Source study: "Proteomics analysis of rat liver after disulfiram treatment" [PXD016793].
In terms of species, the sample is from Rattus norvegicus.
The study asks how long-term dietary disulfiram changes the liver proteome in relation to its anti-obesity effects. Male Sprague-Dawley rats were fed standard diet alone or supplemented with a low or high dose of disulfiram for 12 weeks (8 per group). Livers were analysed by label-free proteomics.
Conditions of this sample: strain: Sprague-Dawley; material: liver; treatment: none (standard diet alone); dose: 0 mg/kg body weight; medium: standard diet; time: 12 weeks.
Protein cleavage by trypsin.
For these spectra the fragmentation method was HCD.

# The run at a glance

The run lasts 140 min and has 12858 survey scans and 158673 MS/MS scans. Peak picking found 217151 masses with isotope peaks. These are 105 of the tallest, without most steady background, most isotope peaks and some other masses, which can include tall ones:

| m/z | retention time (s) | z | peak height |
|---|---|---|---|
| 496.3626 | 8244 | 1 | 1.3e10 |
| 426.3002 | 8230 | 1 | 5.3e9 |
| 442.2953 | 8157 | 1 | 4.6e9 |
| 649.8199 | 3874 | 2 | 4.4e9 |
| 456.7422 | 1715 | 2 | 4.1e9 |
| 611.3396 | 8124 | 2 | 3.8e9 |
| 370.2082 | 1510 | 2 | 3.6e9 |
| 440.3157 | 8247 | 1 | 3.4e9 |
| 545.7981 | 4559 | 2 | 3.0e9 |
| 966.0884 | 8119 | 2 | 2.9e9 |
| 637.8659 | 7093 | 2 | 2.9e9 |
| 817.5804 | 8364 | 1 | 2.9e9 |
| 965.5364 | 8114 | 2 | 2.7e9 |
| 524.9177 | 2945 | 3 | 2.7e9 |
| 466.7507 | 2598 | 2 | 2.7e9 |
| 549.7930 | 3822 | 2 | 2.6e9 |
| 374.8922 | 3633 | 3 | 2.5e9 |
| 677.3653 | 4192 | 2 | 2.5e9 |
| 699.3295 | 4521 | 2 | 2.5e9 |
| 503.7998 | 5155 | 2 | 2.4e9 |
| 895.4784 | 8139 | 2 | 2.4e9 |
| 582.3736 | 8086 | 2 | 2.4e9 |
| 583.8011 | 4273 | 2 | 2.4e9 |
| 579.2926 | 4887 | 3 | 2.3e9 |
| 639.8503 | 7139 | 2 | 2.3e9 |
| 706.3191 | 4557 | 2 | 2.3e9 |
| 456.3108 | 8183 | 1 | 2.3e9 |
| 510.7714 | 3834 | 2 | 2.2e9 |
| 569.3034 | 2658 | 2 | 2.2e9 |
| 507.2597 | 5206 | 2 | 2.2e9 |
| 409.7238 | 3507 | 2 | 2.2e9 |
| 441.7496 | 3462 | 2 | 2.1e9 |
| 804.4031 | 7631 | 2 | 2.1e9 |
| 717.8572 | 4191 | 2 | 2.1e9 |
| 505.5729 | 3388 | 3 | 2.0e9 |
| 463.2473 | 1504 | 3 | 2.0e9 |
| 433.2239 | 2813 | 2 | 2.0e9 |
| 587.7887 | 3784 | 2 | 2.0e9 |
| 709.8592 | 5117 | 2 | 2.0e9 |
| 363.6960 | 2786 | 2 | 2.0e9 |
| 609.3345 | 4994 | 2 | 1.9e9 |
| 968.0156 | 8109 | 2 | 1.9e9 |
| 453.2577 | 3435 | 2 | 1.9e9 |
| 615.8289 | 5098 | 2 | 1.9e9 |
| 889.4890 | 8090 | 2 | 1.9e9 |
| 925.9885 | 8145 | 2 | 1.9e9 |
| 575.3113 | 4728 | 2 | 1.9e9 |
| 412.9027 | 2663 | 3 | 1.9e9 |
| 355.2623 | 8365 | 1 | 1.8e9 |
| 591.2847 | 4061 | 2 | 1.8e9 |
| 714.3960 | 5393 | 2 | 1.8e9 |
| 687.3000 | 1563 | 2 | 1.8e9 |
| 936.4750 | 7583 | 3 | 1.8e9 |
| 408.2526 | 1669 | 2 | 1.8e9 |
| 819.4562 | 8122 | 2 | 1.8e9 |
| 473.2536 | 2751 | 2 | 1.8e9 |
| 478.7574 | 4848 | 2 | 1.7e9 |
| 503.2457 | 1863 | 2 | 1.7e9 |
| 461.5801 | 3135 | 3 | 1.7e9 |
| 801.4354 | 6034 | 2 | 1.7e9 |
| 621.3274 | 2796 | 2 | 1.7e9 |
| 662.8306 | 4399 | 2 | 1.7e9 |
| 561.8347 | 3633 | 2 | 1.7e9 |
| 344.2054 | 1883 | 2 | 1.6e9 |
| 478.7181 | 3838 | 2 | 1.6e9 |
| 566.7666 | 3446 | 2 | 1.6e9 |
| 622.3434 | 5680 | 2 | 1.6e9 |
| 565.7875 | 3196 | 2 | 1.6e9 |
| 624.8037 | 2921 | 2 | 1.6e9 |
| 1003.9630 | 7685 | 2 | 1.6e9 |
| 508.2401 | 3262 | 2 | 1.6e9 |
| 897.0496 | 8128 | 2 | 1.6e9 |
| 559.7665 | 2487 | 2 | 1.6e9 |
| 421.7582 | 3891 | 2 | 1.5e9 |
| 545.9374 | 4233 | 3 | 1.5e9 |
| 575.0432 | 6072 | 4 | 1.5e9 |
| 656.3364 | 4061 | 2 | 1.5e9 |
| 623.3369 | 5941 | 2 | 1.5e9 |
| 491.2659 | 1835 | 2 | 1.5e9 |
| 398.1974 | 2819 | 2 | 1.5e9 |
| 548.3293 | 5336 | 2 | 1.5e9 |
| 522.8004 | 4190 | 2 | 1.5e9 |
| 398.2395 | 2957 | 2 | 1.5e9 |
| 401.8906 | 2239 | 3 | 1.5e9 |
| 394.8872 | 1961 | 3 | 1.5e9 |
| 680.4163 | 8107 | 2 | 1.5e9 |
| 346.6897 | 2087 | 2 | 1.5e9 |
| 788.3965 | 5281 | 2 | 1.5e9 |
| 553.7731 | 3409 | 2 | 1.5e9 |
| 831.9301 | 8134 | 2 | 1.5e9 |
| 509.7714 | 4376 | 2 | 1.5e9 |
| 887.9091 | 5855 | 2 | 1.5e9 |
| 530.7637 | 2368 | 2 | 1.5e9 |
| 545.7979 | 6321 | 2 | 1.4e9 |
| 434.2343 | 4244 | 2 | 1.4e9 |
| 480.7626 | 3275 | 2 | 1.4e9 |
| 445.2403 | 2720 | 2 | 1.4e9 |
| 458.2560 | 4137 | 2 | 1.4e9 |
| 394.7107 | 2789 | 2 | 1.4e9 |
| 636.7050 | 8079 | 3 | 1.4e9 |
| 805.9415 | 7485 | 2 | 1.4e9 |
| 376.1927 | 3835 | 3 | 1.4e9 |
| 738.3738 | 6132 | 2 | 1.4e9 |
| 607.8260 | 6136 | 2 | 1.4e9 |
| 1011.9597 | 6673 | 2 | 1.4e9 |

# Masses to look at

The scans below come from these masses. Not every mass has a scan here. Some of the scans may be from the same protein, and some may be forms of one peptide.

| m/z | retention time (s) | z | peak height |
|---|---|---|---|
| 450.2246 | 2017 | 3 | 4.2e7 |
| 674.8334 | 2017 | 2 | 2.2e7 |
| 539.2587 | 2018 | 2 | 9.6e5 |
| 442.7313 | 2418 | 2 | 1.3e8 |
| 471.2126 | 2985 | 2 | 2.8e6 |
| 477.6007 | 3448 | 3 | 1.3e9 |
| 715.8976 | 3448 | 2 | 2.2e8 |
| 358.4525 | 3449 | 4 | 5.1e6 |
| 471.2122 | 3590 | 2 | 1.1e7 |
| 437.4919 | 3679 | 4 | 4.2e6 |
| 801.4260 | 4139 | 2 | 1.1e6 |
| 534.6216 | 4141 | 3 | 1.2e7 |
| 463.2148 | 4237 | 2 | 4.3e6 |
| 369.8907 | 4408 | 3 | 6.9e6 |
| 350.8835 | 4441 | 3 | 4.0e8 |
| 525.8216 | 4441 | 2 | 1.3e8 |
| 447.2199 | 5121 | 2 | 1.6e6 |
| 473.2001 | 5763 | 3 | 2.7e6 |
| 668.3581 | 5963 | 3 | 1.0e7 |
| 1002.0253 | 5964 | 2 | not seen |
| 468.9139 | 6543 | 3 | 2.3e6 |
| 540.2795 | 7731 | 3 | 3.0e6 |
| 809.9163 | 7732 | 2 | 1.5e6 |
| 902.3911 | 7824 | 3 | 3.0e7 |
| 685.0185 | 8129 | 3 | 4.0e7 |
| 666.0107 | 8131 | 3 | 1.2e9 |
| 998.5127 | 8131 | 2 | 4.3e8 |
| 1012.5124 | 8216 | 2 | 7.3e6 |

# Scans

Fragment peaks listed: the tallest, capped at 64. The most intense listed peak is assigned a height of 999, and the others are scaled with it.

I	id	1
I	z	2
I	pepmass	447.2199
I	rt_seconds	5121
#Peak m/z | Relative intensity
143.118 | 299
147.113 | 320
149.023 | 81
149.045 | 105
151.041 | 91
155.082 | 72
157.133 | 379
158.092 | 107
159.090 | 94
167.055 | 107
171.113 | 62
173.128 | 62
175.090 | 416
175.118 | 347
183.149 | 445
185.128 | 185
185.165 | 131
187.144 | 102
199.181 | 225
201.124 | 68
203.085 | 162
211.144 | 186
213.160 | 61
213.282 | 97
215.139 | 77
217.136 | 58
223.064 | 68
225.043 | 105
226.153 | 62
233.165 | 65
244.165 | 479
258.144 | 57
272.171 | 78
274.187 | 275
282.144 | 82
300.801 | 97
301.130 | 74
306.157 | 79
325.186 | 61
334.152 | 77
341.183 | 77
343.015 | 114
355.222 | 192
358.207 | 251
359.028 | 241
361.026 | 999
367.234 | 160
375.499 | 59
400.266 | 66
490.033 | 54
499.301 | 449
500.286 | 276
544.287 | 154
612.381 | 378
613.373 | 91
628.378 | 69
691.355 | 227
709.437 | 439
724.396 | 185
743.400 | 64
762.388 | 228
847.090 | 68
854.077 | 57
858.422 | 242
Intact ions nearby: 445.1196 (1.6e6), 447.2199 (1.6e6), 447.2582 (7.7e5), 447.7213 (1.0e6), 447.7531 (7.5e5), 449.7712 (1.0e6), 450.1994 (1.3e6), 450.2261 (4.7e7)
Top hit: MAFWNPK - 99%
Source protein: Glutathione S-transferase Mu 2 (Gstm2, P08010)
Fragment assignments: y1 (147.113), imm. W (159.090), a2 (175.090), b2 (203.085), y2-H2O (226.153), y2 (244.165), y3-NH3 (341.183), y3 (358.207), y4 (544.287), y5 (691.355), y6 (762.388)

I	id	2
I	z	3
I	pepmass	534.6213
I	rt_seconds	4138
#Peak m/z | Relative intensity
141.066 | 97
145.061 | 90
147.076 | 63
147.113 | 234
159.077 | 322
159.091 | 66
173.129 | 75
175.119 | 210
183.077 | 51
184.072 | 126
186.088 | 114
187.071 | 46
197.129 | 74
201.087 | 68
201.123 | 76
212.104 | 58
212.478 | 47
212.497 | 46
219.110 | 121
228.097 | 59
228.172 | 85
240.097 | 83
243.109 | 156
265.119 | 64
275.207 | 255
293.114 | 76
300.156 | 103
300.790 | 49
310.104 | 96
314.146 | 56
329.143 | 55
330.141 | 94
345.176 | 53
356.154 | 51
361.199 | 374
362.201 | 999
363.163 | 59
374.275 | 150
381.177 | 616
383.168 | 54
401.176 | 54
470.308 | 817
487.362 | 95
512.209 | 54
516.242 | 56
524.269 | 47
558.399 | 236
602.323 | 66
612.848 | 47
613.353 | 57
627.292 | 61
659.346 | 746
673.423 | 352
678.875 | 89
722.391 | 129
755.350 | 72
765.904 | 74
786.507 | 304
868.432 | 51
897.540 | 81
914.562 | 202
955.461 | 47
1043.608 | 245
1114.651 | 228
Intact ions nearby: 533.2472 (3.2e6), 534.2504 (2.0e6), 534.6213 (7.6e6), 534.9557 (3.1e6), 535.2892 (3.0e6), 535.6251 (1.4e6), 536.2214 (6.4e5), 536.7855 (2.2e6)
Top hit: ASSGGQAEQLDALVKK - 99%
Source protein: Glutaredoxin-related protein 5, mitochondrial (Glrx5, D4ADD7)
Fragment assignments: b2-H2O (141.066), y1 (147.113), b2 (159.077), b3-H2O (228.097), internal GGQ (243.109), y2 (275.207), internal LDA (300.156), internal GGQA (314.146), internal QAE (329.143), internal SGGQ (330.141), y3 (374.275), y4 (487.362), y5 (558.399), y11-H2O++ (612.848), y11-H2O++ isotope (613.353), y6 (673.423), y13++ (678.875), y14++ (722.391), y15++ (765.904), y7 (786.507), y8-NH3 (897.540), y8 (914.562), y9 (1043.608), y10 (1114.651)

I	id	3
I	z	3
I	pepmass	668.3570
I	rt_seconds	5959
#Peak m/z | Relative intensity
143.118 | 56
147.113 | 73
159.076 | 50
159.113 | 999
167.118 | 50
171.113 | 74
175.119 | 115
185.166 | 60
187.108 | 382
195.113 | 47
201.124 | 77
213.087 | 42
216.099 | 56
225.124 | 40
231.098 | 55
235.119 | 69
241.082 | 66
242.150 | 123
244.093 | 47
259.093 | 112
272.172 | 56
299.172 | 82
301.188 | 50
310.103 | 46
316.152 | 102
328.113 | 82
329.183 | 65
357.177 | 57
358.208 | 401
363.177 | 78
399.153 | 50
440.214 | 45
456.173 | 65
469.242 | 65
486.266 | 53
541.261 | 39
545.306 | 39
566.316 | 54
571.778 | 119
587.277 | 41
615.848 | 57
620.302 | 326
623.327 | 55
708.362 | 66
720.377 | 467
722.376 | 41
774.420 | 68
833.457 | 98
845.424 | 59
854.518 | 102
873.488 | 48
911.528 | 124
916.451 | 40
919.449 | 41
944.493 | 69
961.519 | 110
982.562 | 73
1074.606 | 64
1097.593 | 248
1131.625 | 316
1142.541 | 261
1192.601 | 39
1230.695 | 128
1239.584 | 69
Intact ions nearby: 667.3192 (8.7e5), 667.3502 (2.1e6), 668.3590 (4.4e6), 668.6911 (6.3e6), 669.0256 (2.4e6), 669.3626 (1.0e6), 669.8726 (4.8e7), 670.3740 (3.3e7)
Top hit: SVEESAGLVGLQLPHQPGGK - 99%
Source protein: Protein FMC1 homolog (Fmc1, Q4G012)
Fragment assignments: internal GL-CO (143.118), y1 (147.113), internal SA (159.076), a2 (159.113), internal GL (171.113), b2 (187.108), internal SAG (216.099), internal EE-CO (231.098), internal PH (235.119), internal EE-H2O (241.082), internal LQ (242.150), internal EE (259.093), internal GLQ (299.172), b3 (316.152), internal SAGL (329.183), y4 (358.208), internal PHQ (363.177), y5-NH3 (469.242), y5 (486.266), y11++ (566.316), y12++ (615.848), y6 (623.327), y7 (720.377), y8 (833.457), y9-NH3 (944.493), y9 (961.519), y10 (1074.606), y11 (1131.625), y12 (1230.695)

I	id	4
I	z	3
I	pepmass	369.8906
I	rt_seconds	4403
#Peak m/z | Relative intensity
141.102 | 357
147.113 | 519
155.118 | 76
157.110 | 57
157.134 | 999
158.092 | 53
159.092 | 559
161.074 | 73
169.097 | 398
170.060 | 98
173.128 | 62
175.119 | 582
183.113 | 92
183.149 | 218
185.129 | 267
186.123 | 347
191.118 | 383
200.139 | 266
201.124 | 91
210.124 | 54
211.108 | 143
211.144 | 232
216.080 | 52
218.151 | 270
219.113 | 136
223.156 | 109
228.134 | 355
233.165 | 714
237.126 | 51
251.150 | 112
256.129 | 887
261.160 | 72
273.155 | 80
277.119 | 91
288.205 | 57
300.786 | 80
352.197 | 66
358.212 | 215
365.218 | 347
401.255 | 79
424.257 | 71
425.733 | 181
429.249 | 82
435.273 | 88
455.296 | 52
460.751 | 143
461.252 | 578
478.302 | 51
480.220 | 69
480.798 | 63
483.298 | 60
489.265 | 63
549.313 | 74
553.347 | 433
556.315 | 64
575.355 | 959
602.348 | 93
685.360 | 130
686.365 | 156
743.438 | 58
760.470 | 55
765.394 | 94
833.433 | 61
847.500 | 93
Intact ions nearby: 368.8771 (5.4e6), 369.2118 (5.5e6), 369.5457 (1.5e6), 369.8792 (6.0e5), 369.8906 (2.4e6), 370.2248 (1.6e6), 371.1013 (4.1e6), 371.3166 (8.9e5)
Top hit: FLSK(cam)PIFAK - 90%
Source protein: Glutathione S-transferase Mu 2 (Gstm2, P08010)
Fragment assignments: y1 (147.113), y3++ (183.113), y2-H2O (200.139), y2-NH3 (201.124), y2 (218.151), a2 (233.165), b2 (261.160), internal PIF (358.212), y3 (365.218), y7++ (424.257), internal PIFA (429.249), y4 (478.302), y8++ (480.798), y5 (575.355), b6 (743.438), y6 (760.470), y7 (847.500)

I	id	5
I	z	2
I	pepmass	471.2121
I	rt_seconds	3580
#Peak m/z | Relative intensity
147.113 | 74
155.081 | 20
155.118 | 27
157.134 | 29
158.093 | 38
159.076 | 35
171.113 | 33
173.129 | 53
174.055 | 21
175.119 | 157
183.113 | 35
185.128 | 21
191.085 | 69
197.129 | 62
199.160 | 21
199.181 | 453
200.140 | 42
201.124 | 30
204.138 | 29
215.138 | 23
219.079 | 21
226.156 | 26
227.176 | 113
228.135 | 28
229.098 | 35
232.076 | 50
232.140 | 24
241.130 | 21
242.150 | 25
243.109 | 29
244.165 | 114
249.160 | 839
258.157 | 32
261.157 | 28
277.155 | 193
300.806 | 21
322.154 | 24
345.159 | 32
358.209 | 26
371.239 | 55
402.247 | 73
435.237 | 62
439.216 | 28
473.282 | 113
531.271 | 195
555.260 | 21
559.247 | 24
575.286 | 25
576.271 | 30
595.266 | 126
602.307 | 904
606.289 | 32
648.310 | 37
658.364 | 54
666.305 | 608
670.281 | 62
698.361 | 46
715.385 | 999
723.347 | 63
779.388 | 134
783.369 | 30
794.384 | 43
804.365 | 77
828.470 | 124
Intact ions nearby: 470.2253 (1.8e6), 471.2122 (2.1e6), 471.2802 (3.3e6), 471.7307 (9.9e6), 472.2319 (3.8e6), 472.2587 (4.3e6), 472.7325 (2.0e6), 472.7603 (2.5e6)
Top hit: M(ox)AFW(diox)NPK - 40%
Source protein: Glutathione S-transferase Mu 2 (Gstm2, P08010), if the peptide is right
Fragment assignments: y1 (147.113), b2-CH4SO (155.081), a2 (191.085), b2 (219.079), y2-H2O (226.156), y2 (244.165), y3 (358.209), precursor-CH4SO++ (439.216), y4-NH3 (559.247), y4 (576.271), y5 (723.347), y6 (794.384)

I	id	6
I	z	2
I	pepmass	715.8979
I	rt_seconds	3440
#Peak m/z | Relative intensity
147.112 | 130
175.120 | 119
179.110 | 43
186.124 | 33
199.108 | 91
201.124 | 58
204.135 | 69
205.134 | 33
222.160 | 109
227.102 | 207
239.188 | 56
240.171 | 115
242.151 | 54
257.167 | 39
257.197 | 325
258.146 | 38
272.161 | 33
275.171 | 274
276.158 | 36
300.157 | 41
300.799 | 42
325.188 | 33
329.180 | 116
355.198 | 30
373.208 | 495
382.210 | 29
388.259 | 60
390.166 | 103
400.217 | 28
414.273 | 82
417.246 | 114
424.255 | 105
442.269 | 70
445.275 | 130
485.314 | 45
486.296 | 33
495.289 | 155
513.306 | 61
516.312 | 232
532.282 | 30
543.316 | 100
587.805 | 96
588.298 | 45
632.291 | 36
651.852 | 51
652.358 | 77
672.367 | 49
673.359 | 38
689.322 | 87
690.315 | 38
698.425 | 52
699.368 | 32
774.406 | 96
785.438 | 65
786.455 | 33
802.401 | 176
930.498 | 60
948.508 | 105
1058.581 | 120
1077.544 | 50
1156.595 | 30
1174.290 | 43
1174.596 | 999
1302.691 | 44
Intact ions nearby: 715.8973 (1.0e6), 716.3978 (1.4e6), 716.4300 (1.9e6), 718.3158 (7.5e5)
Top hit: KKPEYLEGLPEK - 99%
Source protein: Glutathione S-transferase Mu 2 (Gstm2, P08010)
Fragment assignments: y1 (147.112), internal PE-CO (199.108), internal PE (227.102), b2-H2O (239.188), b2-NH3 (240.171), b2 (257.197), y2-H2O (258.146), y2 (276.158), internal LEG (300.157), y3-H2O (355.198), y3 (373.208), internal PEY (390.166), y4 (486.296), y5 (543.316), y10++ (587.805), internal PEYLE (632.291), y11++ (651.852), y11++ isotope (652.358), y6 (672.367), y7 (785.438), y8-H2O (930.498), y8 (948.508), b9 (1058.581), y9 (1077.544), y10-H2O (1156.595), y10 (1174.596), y11 (1302.691)

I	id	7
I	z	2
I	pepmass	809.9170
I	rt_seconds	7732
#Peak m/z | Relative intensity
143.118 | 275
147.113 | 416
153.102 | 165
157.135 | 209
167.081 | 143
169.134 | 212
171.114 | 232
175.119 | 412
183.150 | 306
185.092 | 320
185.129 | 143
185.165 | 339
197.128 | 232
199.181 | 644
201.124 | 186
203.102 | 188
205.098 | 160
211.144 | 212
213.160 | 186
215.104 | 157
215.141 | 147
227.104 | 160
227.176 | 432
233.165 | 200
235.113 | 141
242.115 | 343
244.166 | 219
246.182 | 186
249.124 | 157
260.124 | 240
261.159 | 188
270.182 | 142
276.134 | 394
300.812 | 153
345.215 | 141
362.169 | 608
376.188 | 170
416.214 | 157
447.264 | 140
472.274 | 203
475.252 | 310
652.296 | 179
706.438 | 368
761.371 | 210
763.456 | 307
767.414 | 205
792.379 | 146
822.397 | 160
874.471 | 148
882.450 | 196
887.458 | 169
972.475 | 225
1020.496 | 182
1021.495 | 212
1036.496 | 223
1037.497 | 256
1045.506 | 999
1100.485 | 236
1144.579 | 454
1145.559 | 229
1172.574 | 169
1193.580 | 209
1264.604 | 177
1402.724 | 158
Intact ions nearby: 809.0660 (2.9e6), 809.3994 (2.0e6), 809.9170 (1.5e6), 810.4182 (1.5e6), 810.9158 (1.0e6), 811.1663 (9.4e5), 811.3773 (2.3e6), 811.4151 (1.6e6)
Top hit: VDFLVYDVLDQHR - 99%
Source protein: Glutathione S-transferase Mu 2 (Gstm2, P08010)
Fragment assignments: y1 (175.119), b2 (215.104), b3 (362.169), internal DFL (376.188), a4 (447.264), b4 (475.252), y6 (767.414), y7 (882.450), y8 (1045.506), y9 (1144.579)

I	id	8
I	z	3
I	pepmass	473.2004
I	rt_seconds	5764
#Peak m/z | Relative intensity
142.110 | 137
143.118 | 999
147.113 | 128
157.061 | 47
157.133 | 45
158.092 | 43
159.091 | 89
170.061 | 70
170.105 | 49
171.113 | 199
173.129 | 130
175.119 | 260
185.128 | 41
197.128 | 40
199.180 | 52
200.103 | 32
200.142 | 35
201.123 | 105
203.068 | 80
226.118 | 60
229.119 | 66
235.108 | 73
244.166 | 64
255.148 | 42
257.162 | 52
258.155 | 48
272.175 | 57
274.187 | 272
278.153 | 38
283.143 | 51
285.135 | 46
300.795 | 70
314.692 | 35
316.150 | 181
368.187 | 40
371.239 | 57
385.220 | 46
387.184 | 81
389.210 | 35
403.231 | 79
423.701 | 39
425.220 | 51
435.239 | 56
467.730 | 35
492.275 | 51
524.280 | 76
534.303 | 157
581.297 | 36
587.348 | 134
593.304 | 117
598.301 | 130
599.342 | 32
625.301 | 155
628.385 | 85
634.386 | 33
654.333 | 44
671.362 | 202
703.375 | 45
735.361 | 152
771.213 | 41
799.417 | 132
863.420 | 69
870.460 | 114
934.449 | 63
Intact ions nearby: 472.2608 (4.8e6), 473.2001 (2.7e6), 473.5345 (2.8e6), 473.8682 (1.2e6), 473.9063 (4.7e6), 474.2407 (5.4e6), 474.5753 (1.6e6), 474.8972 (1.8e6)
Top hit: unknown

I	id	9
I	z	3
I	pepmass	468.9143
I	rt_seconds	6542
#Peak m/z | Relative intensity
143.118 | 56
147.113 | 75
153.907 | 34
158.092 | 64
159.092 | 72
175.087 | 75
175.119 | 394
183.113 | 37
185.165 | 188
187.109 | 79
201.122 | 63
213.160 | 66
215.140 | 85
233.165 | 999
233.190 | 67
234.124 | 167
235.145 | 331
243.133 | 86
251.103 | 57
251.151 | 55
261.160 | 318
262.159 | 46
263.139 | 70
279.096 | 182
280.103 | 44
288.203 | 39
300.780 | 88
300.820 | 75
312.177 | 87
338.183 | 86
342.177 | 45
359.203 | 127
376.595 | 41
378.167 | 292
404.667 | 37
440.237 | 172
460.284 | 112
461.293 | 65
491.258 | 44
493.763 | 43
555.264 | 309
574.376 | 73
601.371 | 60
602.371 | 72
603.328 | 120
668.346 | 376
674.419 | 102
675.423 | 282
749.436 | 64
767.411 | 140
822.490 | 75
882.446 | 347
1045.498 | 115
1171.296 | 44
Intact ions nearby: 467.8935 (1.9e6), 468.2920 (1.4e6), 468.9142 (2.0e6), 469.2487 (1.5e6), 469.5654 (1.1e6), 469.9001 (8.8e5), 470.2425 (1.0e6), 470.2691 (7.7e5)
Relative to scan 7, this peptide measures about 214.10 Da lighter. Shared peaks include scan 7's y1, y6, y7 and y8. Moved by the same mass: that scan's b4 to 261.160 (b2 here).
Top hit: FLVYDVLDQHR - 99%
Source protein: Glutathione S-transferase Mu 2 (Gstm2, P08010)
Fragment assignments: y1-NH3 (158.092), y1 (175.119), internal LV-CO (185.165), internal LV (213.160), a2 (233.165), internal VY-CO (235.145), internal YD-CO (251.103), b2 (261.160), internal VY (263.139), internal YD (279.096), y2 (312.177), internal VYD (378.167), y3 (440.237), y4 (555.264), y5 (668.346), y6 (767.411), y7 (882.446), y8 (1045.498)

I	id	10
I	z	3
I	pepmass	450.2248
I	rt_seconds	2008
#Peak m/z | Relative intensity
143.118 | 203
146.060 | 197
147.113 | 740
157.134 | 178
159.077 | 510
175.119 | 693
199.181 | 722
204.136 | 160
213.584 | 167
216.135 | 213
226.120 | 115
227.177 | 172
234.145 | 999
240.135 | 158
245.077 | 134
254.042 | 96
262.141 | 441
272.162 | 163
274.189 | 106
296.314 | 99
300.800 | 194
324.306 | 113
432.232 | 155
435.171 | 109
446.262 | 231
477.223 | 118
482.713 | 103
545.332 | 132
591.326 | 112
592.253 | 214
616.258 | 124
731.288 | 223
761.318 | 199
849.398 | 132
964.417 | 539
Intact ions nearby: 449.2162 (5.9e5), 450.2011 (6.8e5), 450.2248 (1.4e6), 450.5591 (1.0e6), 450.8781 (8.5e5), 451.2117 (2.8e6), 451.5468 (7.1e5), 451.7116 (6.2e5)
Top hit: SALIDEKDQDSK - 99%
Source protein: Glutaredoxin-related protein 5, mitochondrial (Glrx5, D4ADD7)
Fragment assignments: y1 (147.113), b2 (159.077), internal LI-CO (199.181), y2-H2O (216.135), internal LI (227.177), y2 (234.145), internal DE (245.077), b3 (272.162), y4 (477.223), y8++ (482.713), y5 (592.253), y7 (849.398), y8 (964.417)

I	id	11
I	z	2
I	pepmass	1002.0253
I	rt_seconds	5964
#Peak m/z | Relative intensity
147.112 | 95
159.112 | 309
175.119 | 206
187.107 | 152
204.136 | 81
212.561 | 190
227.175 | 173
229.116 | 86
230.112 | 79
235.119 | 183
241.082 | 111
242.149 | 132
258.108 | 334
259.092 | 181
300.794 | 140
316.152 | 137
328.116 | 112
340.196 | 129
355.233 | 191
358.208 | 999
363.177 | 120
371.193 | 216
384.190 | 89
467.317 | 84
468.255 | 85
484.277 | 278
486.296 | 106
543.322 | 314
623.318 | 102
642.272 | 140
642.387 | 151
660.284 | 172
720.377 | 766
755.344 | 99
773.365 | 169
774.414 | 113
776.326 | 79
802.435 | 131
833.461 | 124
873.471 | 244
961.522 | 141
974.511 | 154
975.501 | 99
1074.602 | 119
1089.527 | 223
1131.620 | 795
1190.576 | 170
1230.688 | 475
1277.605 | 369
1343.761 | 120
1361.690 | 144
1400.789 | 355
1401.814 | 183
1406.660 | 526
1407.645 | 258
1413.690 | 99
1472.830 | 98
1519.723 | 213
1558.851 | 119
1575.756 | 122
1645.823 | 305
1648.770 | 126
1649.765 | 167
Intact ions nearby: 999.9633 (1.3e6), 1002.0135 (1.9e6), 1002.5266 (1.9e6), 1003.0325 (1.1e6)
Same neutral mass as scan 3, in a different charge state and at about the same time. Shared peaks include that scan's y4, y6, y7, y8, y9, y10, y11 and y12.
Top hit: SVEESAGLVGLQLPHQPGGK - 90%
Source protein: Protein FMC1 homolog (Fmc1, Q4G012)
Fragment assignments: y1 (147.112), a2 (159.112), b2 (187.107), y2 (204.136), internal VE (229.116), internal PH (235.119), internal EE-H2O (241.082), internal LQ (242.149), internal EE (259.092), b3 (316.152), y4-H2O (340.196), internal LQL (355.233), y4 (358.208), internal PHQ (363.177), y6 (623.318), b7-H2O (642.272), b7 (660.284), y7 (720.377), b8-H2O (755.344), b8 (773.365), y8 (833.461), y9 (961.522), y10 (1074.602), y11 (1131.620), y12 (1230.688), y13 (1343.761), y14 (1400.789), y16 (1558.851), b16 (1645.823)

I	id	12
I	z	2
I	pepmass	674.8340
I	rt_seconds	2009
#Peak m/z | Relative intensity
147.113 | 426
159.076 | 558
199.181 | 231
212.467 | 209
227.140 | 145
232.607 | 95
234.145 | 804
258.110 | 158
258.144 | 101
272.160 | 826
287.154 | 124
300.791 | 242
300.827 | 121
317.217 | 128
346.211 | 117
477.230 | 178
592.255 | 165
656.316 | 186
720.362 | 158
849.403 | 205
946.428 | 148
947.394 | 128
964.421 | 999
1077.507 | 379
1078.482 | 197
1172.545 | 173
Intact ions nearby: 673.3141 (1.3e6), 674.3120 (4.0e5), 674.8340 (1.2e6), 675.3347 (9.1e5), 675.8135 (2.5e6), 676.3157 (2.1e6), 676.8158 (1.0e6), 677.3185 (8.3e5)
The same neutral mass as scan 10, in a different charge state and at about the same time. The peaks in common include that scan's b2, b3, y1, y2, y4, y5, y7 and y8.
Top hit: SALIDEKDQDSK - 99%
Source protein: Glutaredoxin-related protein 5, mitochondrial (Glrx5, D4ADD7)
Fragment assignments: y1 (147.113), b2 (159.076), y2 (234.145), internal EK (258.144), b3 (272.160), y4 (477.230), y5 (592.255), y7 (849.403), y8-NH3 (947.394), y8 (964.421), y9 (1077.507)

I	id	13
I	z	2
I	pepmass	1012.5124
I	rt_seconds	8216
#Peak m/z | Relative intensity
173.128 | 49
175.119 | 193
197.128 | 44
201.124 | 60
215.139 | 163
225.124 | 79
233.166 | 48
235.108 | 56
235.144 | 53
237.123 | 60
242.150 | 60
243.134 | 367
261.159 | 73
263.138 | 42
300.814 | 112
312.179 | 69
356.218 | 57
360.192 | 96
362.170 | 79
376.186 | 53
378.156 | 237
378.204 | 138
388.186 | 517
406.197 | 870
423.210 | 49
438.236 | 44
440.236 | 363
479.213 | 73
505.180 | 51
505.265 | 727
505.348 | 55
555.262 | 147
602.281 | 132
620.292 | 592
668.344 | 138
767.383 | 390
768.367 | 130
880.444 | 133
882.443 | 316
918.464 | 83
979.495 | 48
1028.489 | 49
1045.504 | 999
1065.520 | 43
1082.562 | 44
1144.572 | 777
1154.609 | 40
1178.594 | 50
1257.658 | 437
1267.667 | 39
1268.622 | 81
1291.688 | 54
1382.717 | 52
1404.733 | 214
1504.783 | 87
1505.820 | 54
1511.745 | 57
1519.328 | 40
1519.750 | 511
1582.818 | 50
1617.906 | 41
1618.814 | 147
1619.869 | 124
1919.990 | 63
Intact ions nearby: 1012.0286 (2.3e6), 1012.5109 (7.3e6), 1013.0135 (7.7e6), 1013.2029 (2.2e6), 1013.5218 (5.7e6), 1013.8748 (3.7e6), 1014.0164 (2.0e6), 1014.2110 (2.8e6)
Against scan 7, the neutral mass is about 405.19 Da heavier. Shared peaks include scan 7's y1, y7, y8 and y9. Moved by the same mass: scan 7's b2 to 620.292 (b5 here), b4 to 880.444 (b7 here).
Top hit: (fo)-ITYVDFLVYDVLDQHR - 75%; or IT(fo)YVDFLVYDVLDQHR - 10%
Source protein: Glutathione S-transferase Mu 2 (Gstm2, P08010)
Fragment assignments for the first candidate: y1 (175.119), a2 (215.139), b2-H2O (225.124), internal FL-CO (233.166), internal YV-CO (235.144), b2 (243.134), internal FL (261.159), internal YV (263.138), y2 (312.179), internal VDF (362.170), internal DFL (376.186), a3 (378.204), b3-H2O (388.186), b3 (406.197), y3-NH3 (423.210), y3 (440.236), internal TYVD (479.213), b4 (505.265), y4 (555.262), b5-H2O (602.281), b5 (620.292), y5 (668.344), b7 (880.444), y7 (882.443), y8 (1045.504), y9 (1144.572), y10 (1257.658), y11 (1404.733), y12 (1519.750), y13 (1618.814)

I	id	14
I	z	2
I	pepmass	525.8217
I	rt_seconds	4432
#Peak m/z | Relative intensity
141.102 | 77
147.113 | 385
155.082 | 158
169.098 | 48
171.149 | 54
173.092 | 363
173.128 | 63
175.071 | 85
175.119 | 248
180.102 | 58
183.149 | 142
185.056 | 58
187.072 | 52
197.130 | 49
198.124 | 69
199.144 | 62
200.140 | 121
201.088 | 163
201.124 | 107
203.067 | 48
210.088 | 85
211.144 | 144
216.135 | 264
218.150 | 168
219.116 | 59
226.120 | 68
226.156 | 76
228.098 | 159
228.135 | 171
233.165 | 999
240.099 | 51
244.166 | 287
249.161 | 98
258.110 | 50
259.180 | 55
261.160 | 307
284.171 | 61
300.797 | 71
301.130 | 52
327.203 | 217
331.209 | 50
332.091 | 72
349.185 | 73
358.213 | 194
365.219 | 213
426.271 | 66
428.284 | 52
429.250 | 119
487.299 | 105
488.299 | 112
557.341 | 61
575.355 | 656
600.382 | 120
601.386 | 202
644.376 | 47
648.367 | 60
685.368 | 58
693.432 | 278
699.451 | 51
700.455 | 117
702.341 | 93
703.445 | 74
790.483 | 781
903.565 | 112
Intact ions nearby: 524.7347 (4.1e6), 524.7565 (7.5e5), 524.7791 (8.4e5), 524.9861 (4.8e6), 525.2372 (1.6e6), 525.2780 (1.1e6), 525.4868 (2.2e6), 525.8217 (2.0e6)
Against scan 4, the neutral mass is about 57.02 Da lighter. The peaks in common include scan 4's b2, y1, y2, y3 and y5. Moved by the same mass: that scan's y6 to 703.445, y7 to 790.483.
Top hit: FLSKPIFAK - 99%
Source protein: Glutathione S-transferase Mu 2 (Gstm2, P08010)
Fragment assignments: y1 (147.113), y2-H2O (200.140), y2-NH3 (201.124), y2 (218.150), a2 (233.165), b2 (261.160), internal PIF (358.213), y3 (365.219), internal LSKP (426.271), internal PIFA (429.250), y5 (575.355), y6 (703.445), y7 (790.483), y8 (903.565)

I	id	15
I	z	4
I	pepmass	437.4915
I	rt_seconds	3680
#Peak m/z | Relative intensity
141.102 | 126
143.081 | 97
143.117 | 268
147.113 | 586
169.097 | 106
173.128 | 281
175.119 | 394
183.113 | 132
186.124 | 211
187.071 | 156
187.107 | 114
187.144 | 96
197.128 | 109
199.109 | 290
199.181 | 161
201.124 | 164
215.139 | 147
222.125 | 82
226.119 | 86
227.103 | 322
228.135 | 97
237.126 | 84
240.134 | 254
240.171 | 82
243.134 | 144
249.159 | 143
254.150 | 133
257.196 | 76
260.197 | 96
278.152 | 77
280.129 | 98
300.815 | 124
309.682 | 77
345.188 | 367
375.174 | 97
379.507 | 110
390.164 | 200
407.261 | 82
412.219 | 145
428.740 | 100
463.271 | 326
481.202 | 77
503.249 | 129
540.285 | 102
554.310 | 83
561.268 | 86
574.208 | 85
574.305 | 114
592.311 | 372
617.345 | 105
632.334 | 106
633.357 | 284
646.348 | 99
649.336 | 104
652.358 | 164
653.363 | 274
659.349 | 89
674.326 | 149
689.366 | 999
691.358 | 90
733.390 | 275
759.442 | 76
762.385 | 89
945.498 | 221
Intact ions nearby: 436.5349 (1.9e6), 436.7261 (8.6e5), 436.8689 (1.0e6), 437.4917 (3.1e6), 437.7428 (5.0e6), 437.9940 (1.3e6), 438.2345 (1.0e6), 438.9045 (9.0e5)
Relative to scan 6, the neutral mass is about 316.16 Da heavier. The peaks in common include that scan's b2 and y1. Moved by the same mass: that scan's y2 to 592.311 (y4 here), y3 to 689.366 (y5 here).
Top hit: KKPEYLEGLPEK(cam)MK - 75%
Source protein: Glutathione S-transferase Mu 2 (Gstm2, P08010), if the peptide is right
Fragment assignments: y1 (147.113), b2-NH3 (240.171), b2 (257.196), y2 (278.152), y5++ (345.188), internal PEY (390.164), internal PEK(cam) (412.219), y3 (463.271), internal PEYL (503.249), y13+++ (540.285), y4-H2O (574.305), y4 (592.311), b5 (646.348), y5 (689.366), b6 (759.442), b8 (945.498)

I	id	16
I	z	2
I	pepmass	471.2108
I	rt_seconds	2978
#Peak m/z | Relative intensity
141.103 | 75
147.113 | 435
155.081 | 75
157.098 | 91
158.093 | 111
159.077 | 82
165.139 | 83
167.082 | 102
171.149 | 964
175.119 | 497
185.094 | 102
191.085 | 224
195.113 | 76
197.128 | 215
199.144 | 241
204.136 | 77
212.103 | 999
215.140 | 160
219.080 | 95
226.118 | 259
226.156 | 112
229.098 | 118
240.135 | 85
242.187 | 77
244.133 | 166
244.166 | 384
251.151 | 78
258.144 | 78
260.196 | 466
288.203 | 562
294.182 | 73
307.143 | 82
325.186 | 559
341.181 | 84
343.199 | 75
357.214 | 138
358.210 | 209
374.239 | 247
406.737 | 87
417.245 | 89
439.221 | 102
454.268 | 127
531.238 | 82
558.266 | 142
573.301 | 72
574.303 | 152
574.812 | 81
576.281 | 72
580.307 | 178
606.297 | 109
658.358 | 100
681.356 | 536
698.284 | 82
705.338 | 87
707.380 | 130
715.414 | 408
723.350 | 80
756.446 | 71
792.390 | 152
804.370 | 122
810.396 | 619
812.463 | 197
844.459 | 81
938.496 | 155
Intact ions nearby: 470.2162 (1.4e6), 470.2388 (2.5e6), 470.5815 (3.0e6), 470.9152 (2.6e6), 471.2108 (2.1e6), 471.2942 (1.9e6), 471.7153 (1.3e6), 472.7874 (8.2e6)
Top hit: M(ox)AFW(diox)NPK - 40%
Source protein: Glutathione S-transferase Mu 2 (Gstm2, P08010), if the peptide is right
Fragment assignments: y1 (147.113), b2-CH4SO (155.081), a2 (191.085), b2 (219.080), y2-H2O (226.156), y2 (244.166), y3-NH3 (341.181), y3 (358.210), y4-H2O (558.266), y4 (576.281), y5 (723.350)

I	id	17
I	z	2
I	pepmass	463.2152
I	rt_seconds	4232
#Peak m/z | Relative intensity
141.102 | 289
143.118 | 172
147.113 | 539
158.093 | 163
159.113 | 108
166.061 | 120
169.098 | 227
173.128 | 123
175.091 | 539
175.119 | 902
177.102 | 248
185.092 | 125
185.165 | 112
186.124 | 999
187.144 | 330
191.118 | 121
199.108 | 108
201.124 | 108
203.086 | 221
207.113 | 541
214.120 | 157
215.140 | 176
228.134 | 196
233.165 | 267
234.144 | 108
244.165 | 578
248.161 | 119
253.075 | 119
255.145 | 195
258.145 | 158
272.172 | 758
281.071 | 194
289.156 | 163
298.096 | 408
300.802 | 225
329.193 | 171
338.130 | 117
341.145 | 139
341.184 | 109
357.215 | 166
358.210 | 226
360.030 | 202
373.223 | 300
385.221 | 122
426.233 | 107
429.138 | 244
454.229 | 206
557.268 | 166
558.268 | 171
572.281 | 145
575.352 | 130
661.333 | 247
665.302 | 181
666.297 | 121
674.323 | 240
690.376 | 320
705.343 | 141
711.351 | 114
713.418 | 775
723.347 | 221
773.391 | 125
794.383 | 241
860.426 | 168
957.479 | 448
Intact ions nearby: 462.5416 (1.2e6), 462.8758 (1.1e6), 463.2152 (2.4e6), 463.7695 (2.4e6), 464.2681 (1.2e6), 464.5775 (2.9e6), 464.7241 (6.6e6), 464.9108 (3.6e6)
Against scan 1, this peptide measures about 31.99 Da heavier. The peaks in common include scan 1's b2, y1, y2 and y3. Shifted by that mass: scan 1's y5 to 723.347, y6 to 794.383.
Top hit: MAFW(diox)NPK - 90%
Source protein: Glutathione S-transferase Mu 2 (Gstm2, P08010)
Fragment assignments: y1 (147.113), a2 (175.091), b2 (203.086), y2 (244.165), y3-NH3 (341.184), y3 (358.210), y4-H2O (558.268), y5 (723.347), y6 (794.383)

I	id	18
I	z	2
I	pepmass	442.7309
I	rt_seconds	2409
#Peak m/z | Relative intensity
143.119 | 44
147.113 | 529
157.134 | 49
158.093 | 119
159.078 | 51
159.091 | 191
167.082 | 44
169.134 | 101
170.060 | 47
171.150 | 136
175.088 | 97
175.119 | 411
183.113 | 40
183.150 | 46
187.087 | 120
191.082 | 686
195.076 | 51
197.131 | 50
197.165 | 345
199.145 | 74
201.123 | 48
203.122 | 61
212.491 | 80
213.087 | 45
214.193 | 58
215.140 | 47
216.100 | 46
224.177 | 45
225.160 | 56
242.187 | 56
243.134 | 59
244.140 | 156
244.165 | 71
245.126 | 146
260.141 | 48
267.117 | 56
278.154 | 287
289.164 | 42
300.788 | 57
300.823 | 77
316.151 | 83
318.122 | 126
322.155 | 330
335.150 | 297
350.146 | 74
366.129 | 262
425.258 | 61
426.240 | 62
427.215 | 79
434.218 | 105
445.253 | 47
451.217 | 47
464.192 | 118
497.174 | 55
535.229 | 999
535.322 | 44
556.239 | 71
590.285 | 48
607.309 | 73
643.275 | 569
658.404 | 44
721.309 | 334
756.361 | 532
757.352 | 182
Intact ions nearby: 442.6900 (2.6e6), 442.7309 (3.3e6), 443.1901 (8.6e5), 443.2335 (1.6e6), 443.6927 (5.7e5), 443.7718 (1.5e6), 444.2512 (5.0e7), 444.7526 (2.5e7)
Top hit: KISDYMK - 99%
Source protein: Glutathione S-transferase Mu 2 (Gstm2, P08010) (or a close relative)
Fragment assignments: y1 (147.113), a2 (214.193), b2-H2O (224.177), b2-NH3 (225.160), b2 (242.187), y2-H2O (260.141), y2 (278.154), internal ISD (316.151), internal SDY (366.129), b4-NH3 (427.215), precursor-NH3++ (434.218), internal SDYM (497.174), y4 (556.239), b5-NH3 (590.285), b5 (607.309), y5 (643.275), y6 (756.361)

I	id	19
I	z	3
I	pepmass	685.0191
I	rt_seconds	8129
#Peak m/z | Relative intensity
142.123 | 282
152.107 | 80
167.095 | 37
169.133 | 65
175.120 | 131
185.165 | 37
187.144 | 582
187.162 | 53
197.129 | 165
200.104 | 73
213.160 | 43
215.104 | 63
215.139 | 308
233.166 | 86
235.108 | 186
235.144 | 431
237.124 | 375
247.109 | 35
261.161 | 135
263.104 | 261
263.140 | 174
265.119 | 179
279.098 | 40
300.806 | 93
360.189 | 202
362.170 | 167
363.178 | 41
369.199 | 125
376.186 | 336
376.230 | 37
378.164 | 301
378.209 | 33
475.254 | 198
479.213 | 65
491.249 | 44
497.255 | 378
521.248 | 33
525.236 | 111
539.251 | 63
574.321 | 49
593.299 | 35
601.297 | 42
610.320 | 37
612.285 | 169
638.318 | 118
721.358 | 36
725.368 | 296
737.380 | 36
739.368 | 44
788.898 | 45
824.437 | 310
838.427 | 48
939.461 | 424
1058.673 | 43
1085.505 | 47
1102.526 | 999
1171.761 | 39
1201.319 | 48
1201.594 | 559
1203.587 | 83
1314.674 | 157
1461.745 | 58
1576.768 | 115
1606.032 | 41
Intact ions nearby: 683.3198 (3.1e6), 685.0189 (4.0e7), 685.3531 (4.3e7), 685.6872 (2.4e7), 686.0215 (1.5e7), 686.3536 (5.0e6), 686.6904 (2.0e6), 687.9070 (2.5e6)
Top hit: ITYVDFLVYDVLDQH(cam)R - 90%
Source protein: Glutathione S-transferase Mu 2 (Gstm2, P08010)
Fragment assignments: y1 (175.120), internal LV-CO (185.165), a2 (187.144), b2-H2O (197.129), internal LV (213.160), internal VD (215.104), b2 (215.139), internal FL-CO (233.166), internal DF-CO (235.108), internal YV-CO (235.144), internal TY-CO (237.124), internal TY-H2O (247.109), internal FL (261.161), internal DF (263.104), internal YV (263.140), internal TY (265.119), internal YD (279.098), b3-H2O (360.189), internal VDF (362.170), y2 (369.199), internal DFL (376.186), internal YVD (378.164), b3 (378.209), internal VDFL (475.254), internal TYVD (479.213), internal LVYD (491.249), y3 (497.255), internal YVDF (525.236), y9++ (601.297), y4 (612.285), b6-H2O (721.358), y5 (725.368), b6 (739.368), y12++ (788.898), y6 (824.437), y13++ (838.427), y7 (939.461), y8-NH3 (1085.505), y8 (1102.526), y9 (1201.594), y10 (1314.674), y11 (1461.745), y12 (1576.768)

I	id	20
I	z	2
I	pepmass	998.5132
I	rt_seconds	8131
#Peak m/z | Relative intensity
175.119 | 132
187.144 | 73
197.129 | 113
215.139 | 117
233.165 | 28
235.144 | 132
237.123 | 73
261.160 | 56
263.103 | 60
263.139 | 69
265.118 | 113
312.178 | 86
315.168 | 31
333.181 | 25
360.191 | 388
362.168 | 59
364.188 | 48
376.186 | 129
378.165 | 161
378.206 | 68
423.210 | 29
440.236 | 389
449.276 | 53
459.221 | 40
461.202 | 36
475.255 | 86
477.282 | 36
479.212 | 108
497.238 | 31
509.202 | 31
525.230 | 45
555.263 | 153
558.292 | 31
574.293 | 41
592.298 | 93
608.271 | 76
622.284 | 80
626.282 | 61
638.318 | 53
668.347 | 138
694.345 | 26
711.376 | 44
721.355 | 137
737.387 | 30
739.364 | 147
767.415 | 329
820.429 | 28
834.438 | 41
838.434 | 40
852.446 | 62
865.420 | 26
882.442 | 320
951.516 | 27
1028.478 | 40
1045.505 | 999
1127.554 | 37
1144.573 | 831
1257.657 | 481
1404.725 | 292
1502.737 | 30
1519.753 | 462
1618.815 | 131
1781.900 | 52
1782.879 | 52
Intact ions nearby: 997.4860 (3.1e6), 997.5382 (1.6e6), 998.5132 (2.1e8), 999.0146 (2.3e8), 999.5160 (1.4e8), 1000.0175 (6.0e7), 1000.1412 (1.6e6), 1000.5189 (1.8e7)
Against scan 19, this peptide measures about 57.02 Da lighter. The peaks in common include that scan's b2, b3, b6 and y1. Moved by the same mass: that scan's y2 to 312.178, y3 to 440.236, y4 to 555.263, y5 to 668.347, y6 to 767.415.
Top hit: ITYVDFLVYDVLDQHR - 99%
Source protein: Glutathione S-transferase Mu 2 (Gstm2, P08010)
Fragment assignments: y1 (175.119), a2 (187.144), b2-H2O (197.129), b2 (215.139), internal FL-CO (233.165), internal YV-CO (235.144), internal TY-CO (237.123), internal FL (261.160), internal DF (263.103), internal YV (263.139), internal TY (265.118), y2 (312.178), b3-H2O (360.191), internal VDF (362.168), internal TYV (364.188), internal DFL (376.186), internal YVD (378.165), b3 (378.206), y3-NH3 (423.210), y3 (440.236), internal VDFL (475.255), internal TYVD (479.212), internal YVDF (525.230), y4 (555.263), b5 (592.298), y5 (668.347), b6-H2O (721.355), b6 (739.364), y6 (767.415), b7-H2O (834.438), b7 (852.446), y7-NH3 (865.420), y7 (882.442), b8 (951.516), y8-NH3 (1028.478), y8 (1045.505), y9-NH3 (1127.554), y9 (1144.573), y10 (1257.657), y11 (1404.725), y12-NH3 (1502.737), y12 (1519.753), y13 (1618.815)

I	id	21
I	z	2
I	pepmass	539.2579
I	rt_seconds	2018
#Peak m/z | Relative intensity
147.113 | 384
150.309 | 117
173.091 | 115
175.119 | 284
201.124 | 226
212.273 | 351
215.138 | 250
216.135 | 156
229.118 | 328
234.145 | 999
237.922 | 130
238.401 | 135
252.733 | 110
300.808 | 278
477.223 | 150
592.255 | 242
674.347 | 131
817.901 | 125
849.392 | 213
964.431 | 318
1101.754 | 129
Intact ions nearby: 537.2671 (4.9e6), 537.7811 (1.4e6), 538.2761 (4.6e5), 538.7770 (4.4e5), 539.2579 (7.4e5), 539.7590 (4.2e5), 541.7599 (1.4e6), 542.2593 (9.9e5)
Compared with scan 10, this peptide measures about 271.15 Da lighter. The two peak together, so the shorter may have broken off the longer in the ion source. Shared peaks include scan 10's y1, y2, y4, y5, y7 and y8.
Top hit: IDEKDQDSK - 99%
Source protein: Glutaredoxin-related protein 5, mitochondrial (Glrx5, D4ADD7)
Fragment assignments: y1 (147.113), a2 (201.124), y2-H2O (216.135), b2 (229.118), y2 (234.145), y4 (477.223), y5 (592.255), y7 (849.392), y8 (964.431)

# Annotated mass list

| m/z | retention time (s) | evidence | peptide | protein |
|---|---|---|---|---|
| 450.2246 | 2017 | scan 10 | SALIDEKDQDSK | Glrx5 |
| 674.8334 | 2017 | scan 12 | SALIDEKDQDSK | Glrx5 |
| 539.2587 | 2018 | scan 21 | IDEKDQDSK | Glrx5 |
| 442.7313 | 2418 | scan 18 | KISDYMK | Gstm2 (or a close relative) |
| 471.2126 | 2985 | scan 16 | M(ox)AFW(diox)NPK (only a guess) | Gstm2, if the peptide is right |
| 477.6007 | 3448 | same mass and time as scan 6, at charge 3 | KKPEYLEGLPEK | Gstm2 |
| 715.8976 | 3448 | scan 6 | KKPEYLEGLPEK | Gstm2 |
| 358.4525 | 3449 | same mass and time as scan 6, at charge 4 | KKPEYLEGLPEK | Gstm2 |
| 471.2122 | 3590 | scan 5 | M(ox)AFW(diox)NPK (only a guess) | Gstm2, if the peptide is right |
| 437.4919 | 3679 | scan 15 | KKPEYLEGLPEK(cam)MK (uncertain) | Gstm2, if the peptide is right |
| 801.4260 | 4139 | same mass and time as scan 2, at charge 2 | ASSGGQAEQLDALVKK | Glrx5 |
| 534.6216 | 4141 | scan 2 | ASSGGQAEQLDALVKK | Glrx5 |
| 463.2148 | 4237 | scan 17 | MAFW(diox)NPK | Gstm2 |
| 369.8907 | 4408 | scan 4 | FLSK(cam)PIFAK | Gstm2 |
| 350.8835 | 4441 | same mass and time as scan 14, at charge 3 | FLSKPIFAK | Gstm2 |
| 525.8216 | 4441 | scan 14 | FLSKPIFAK | Gstm2 |
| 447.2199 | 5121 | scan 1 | MAFWNPK | Gstm2 |
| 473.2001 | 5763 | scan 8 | not assigned | - |
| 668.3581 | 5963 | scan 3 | SVEESAGLVGLQLPHQPGGK | Fmc1 |
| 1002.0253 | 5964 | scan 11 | SVEESAGLVGLQLPHQPGGK | Fmc1 |
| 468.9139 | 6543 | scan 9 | FLVYDVLDQHR | Gstm2 |
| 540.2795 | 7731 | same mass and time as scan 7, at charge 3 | VDFLVYDVLDQHR | Gstm2 |
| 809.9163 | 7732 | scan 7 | VDFLVYDVLDQHR | Gstm2 |
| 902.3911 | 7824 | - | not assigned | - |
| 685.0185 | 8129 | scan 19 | ITYVDFLVYDVLDQH(cam)R | Gstm2 |
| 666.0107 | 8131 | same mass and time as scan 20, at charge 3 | ITYVDFLVYDVLDQHR | Gstm2 |
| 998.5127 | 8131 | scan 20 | ITYVDFLVYDVLDQHR | Gstm2 |
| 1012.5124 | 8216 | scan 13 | (fo)-ITYVDFLVYDVLDQHR (site uncertain) | Gstm2 |

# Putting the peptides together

- Scans 1, 4, 6, 7, 9, 13, 14, 17, 18, 19 and 20: 7 peptides of Glutathione S-transferase Mu 2 (Gstm2, P08010). These scans cover residues 123-134, 153-168, 193-199 and 203-218 of its 218 residues. 1 of the peptides could also come from a close relative. Scans 5, 15 and 16 may belong here too.
- Scans 2, 10, 12 and 21: 3 peptides of Glutaredoxin-related protein 5, mitochondrial (Glrx5, D4ADD7). These scans cover residues 94-109 and 203-214 of its 214 residues.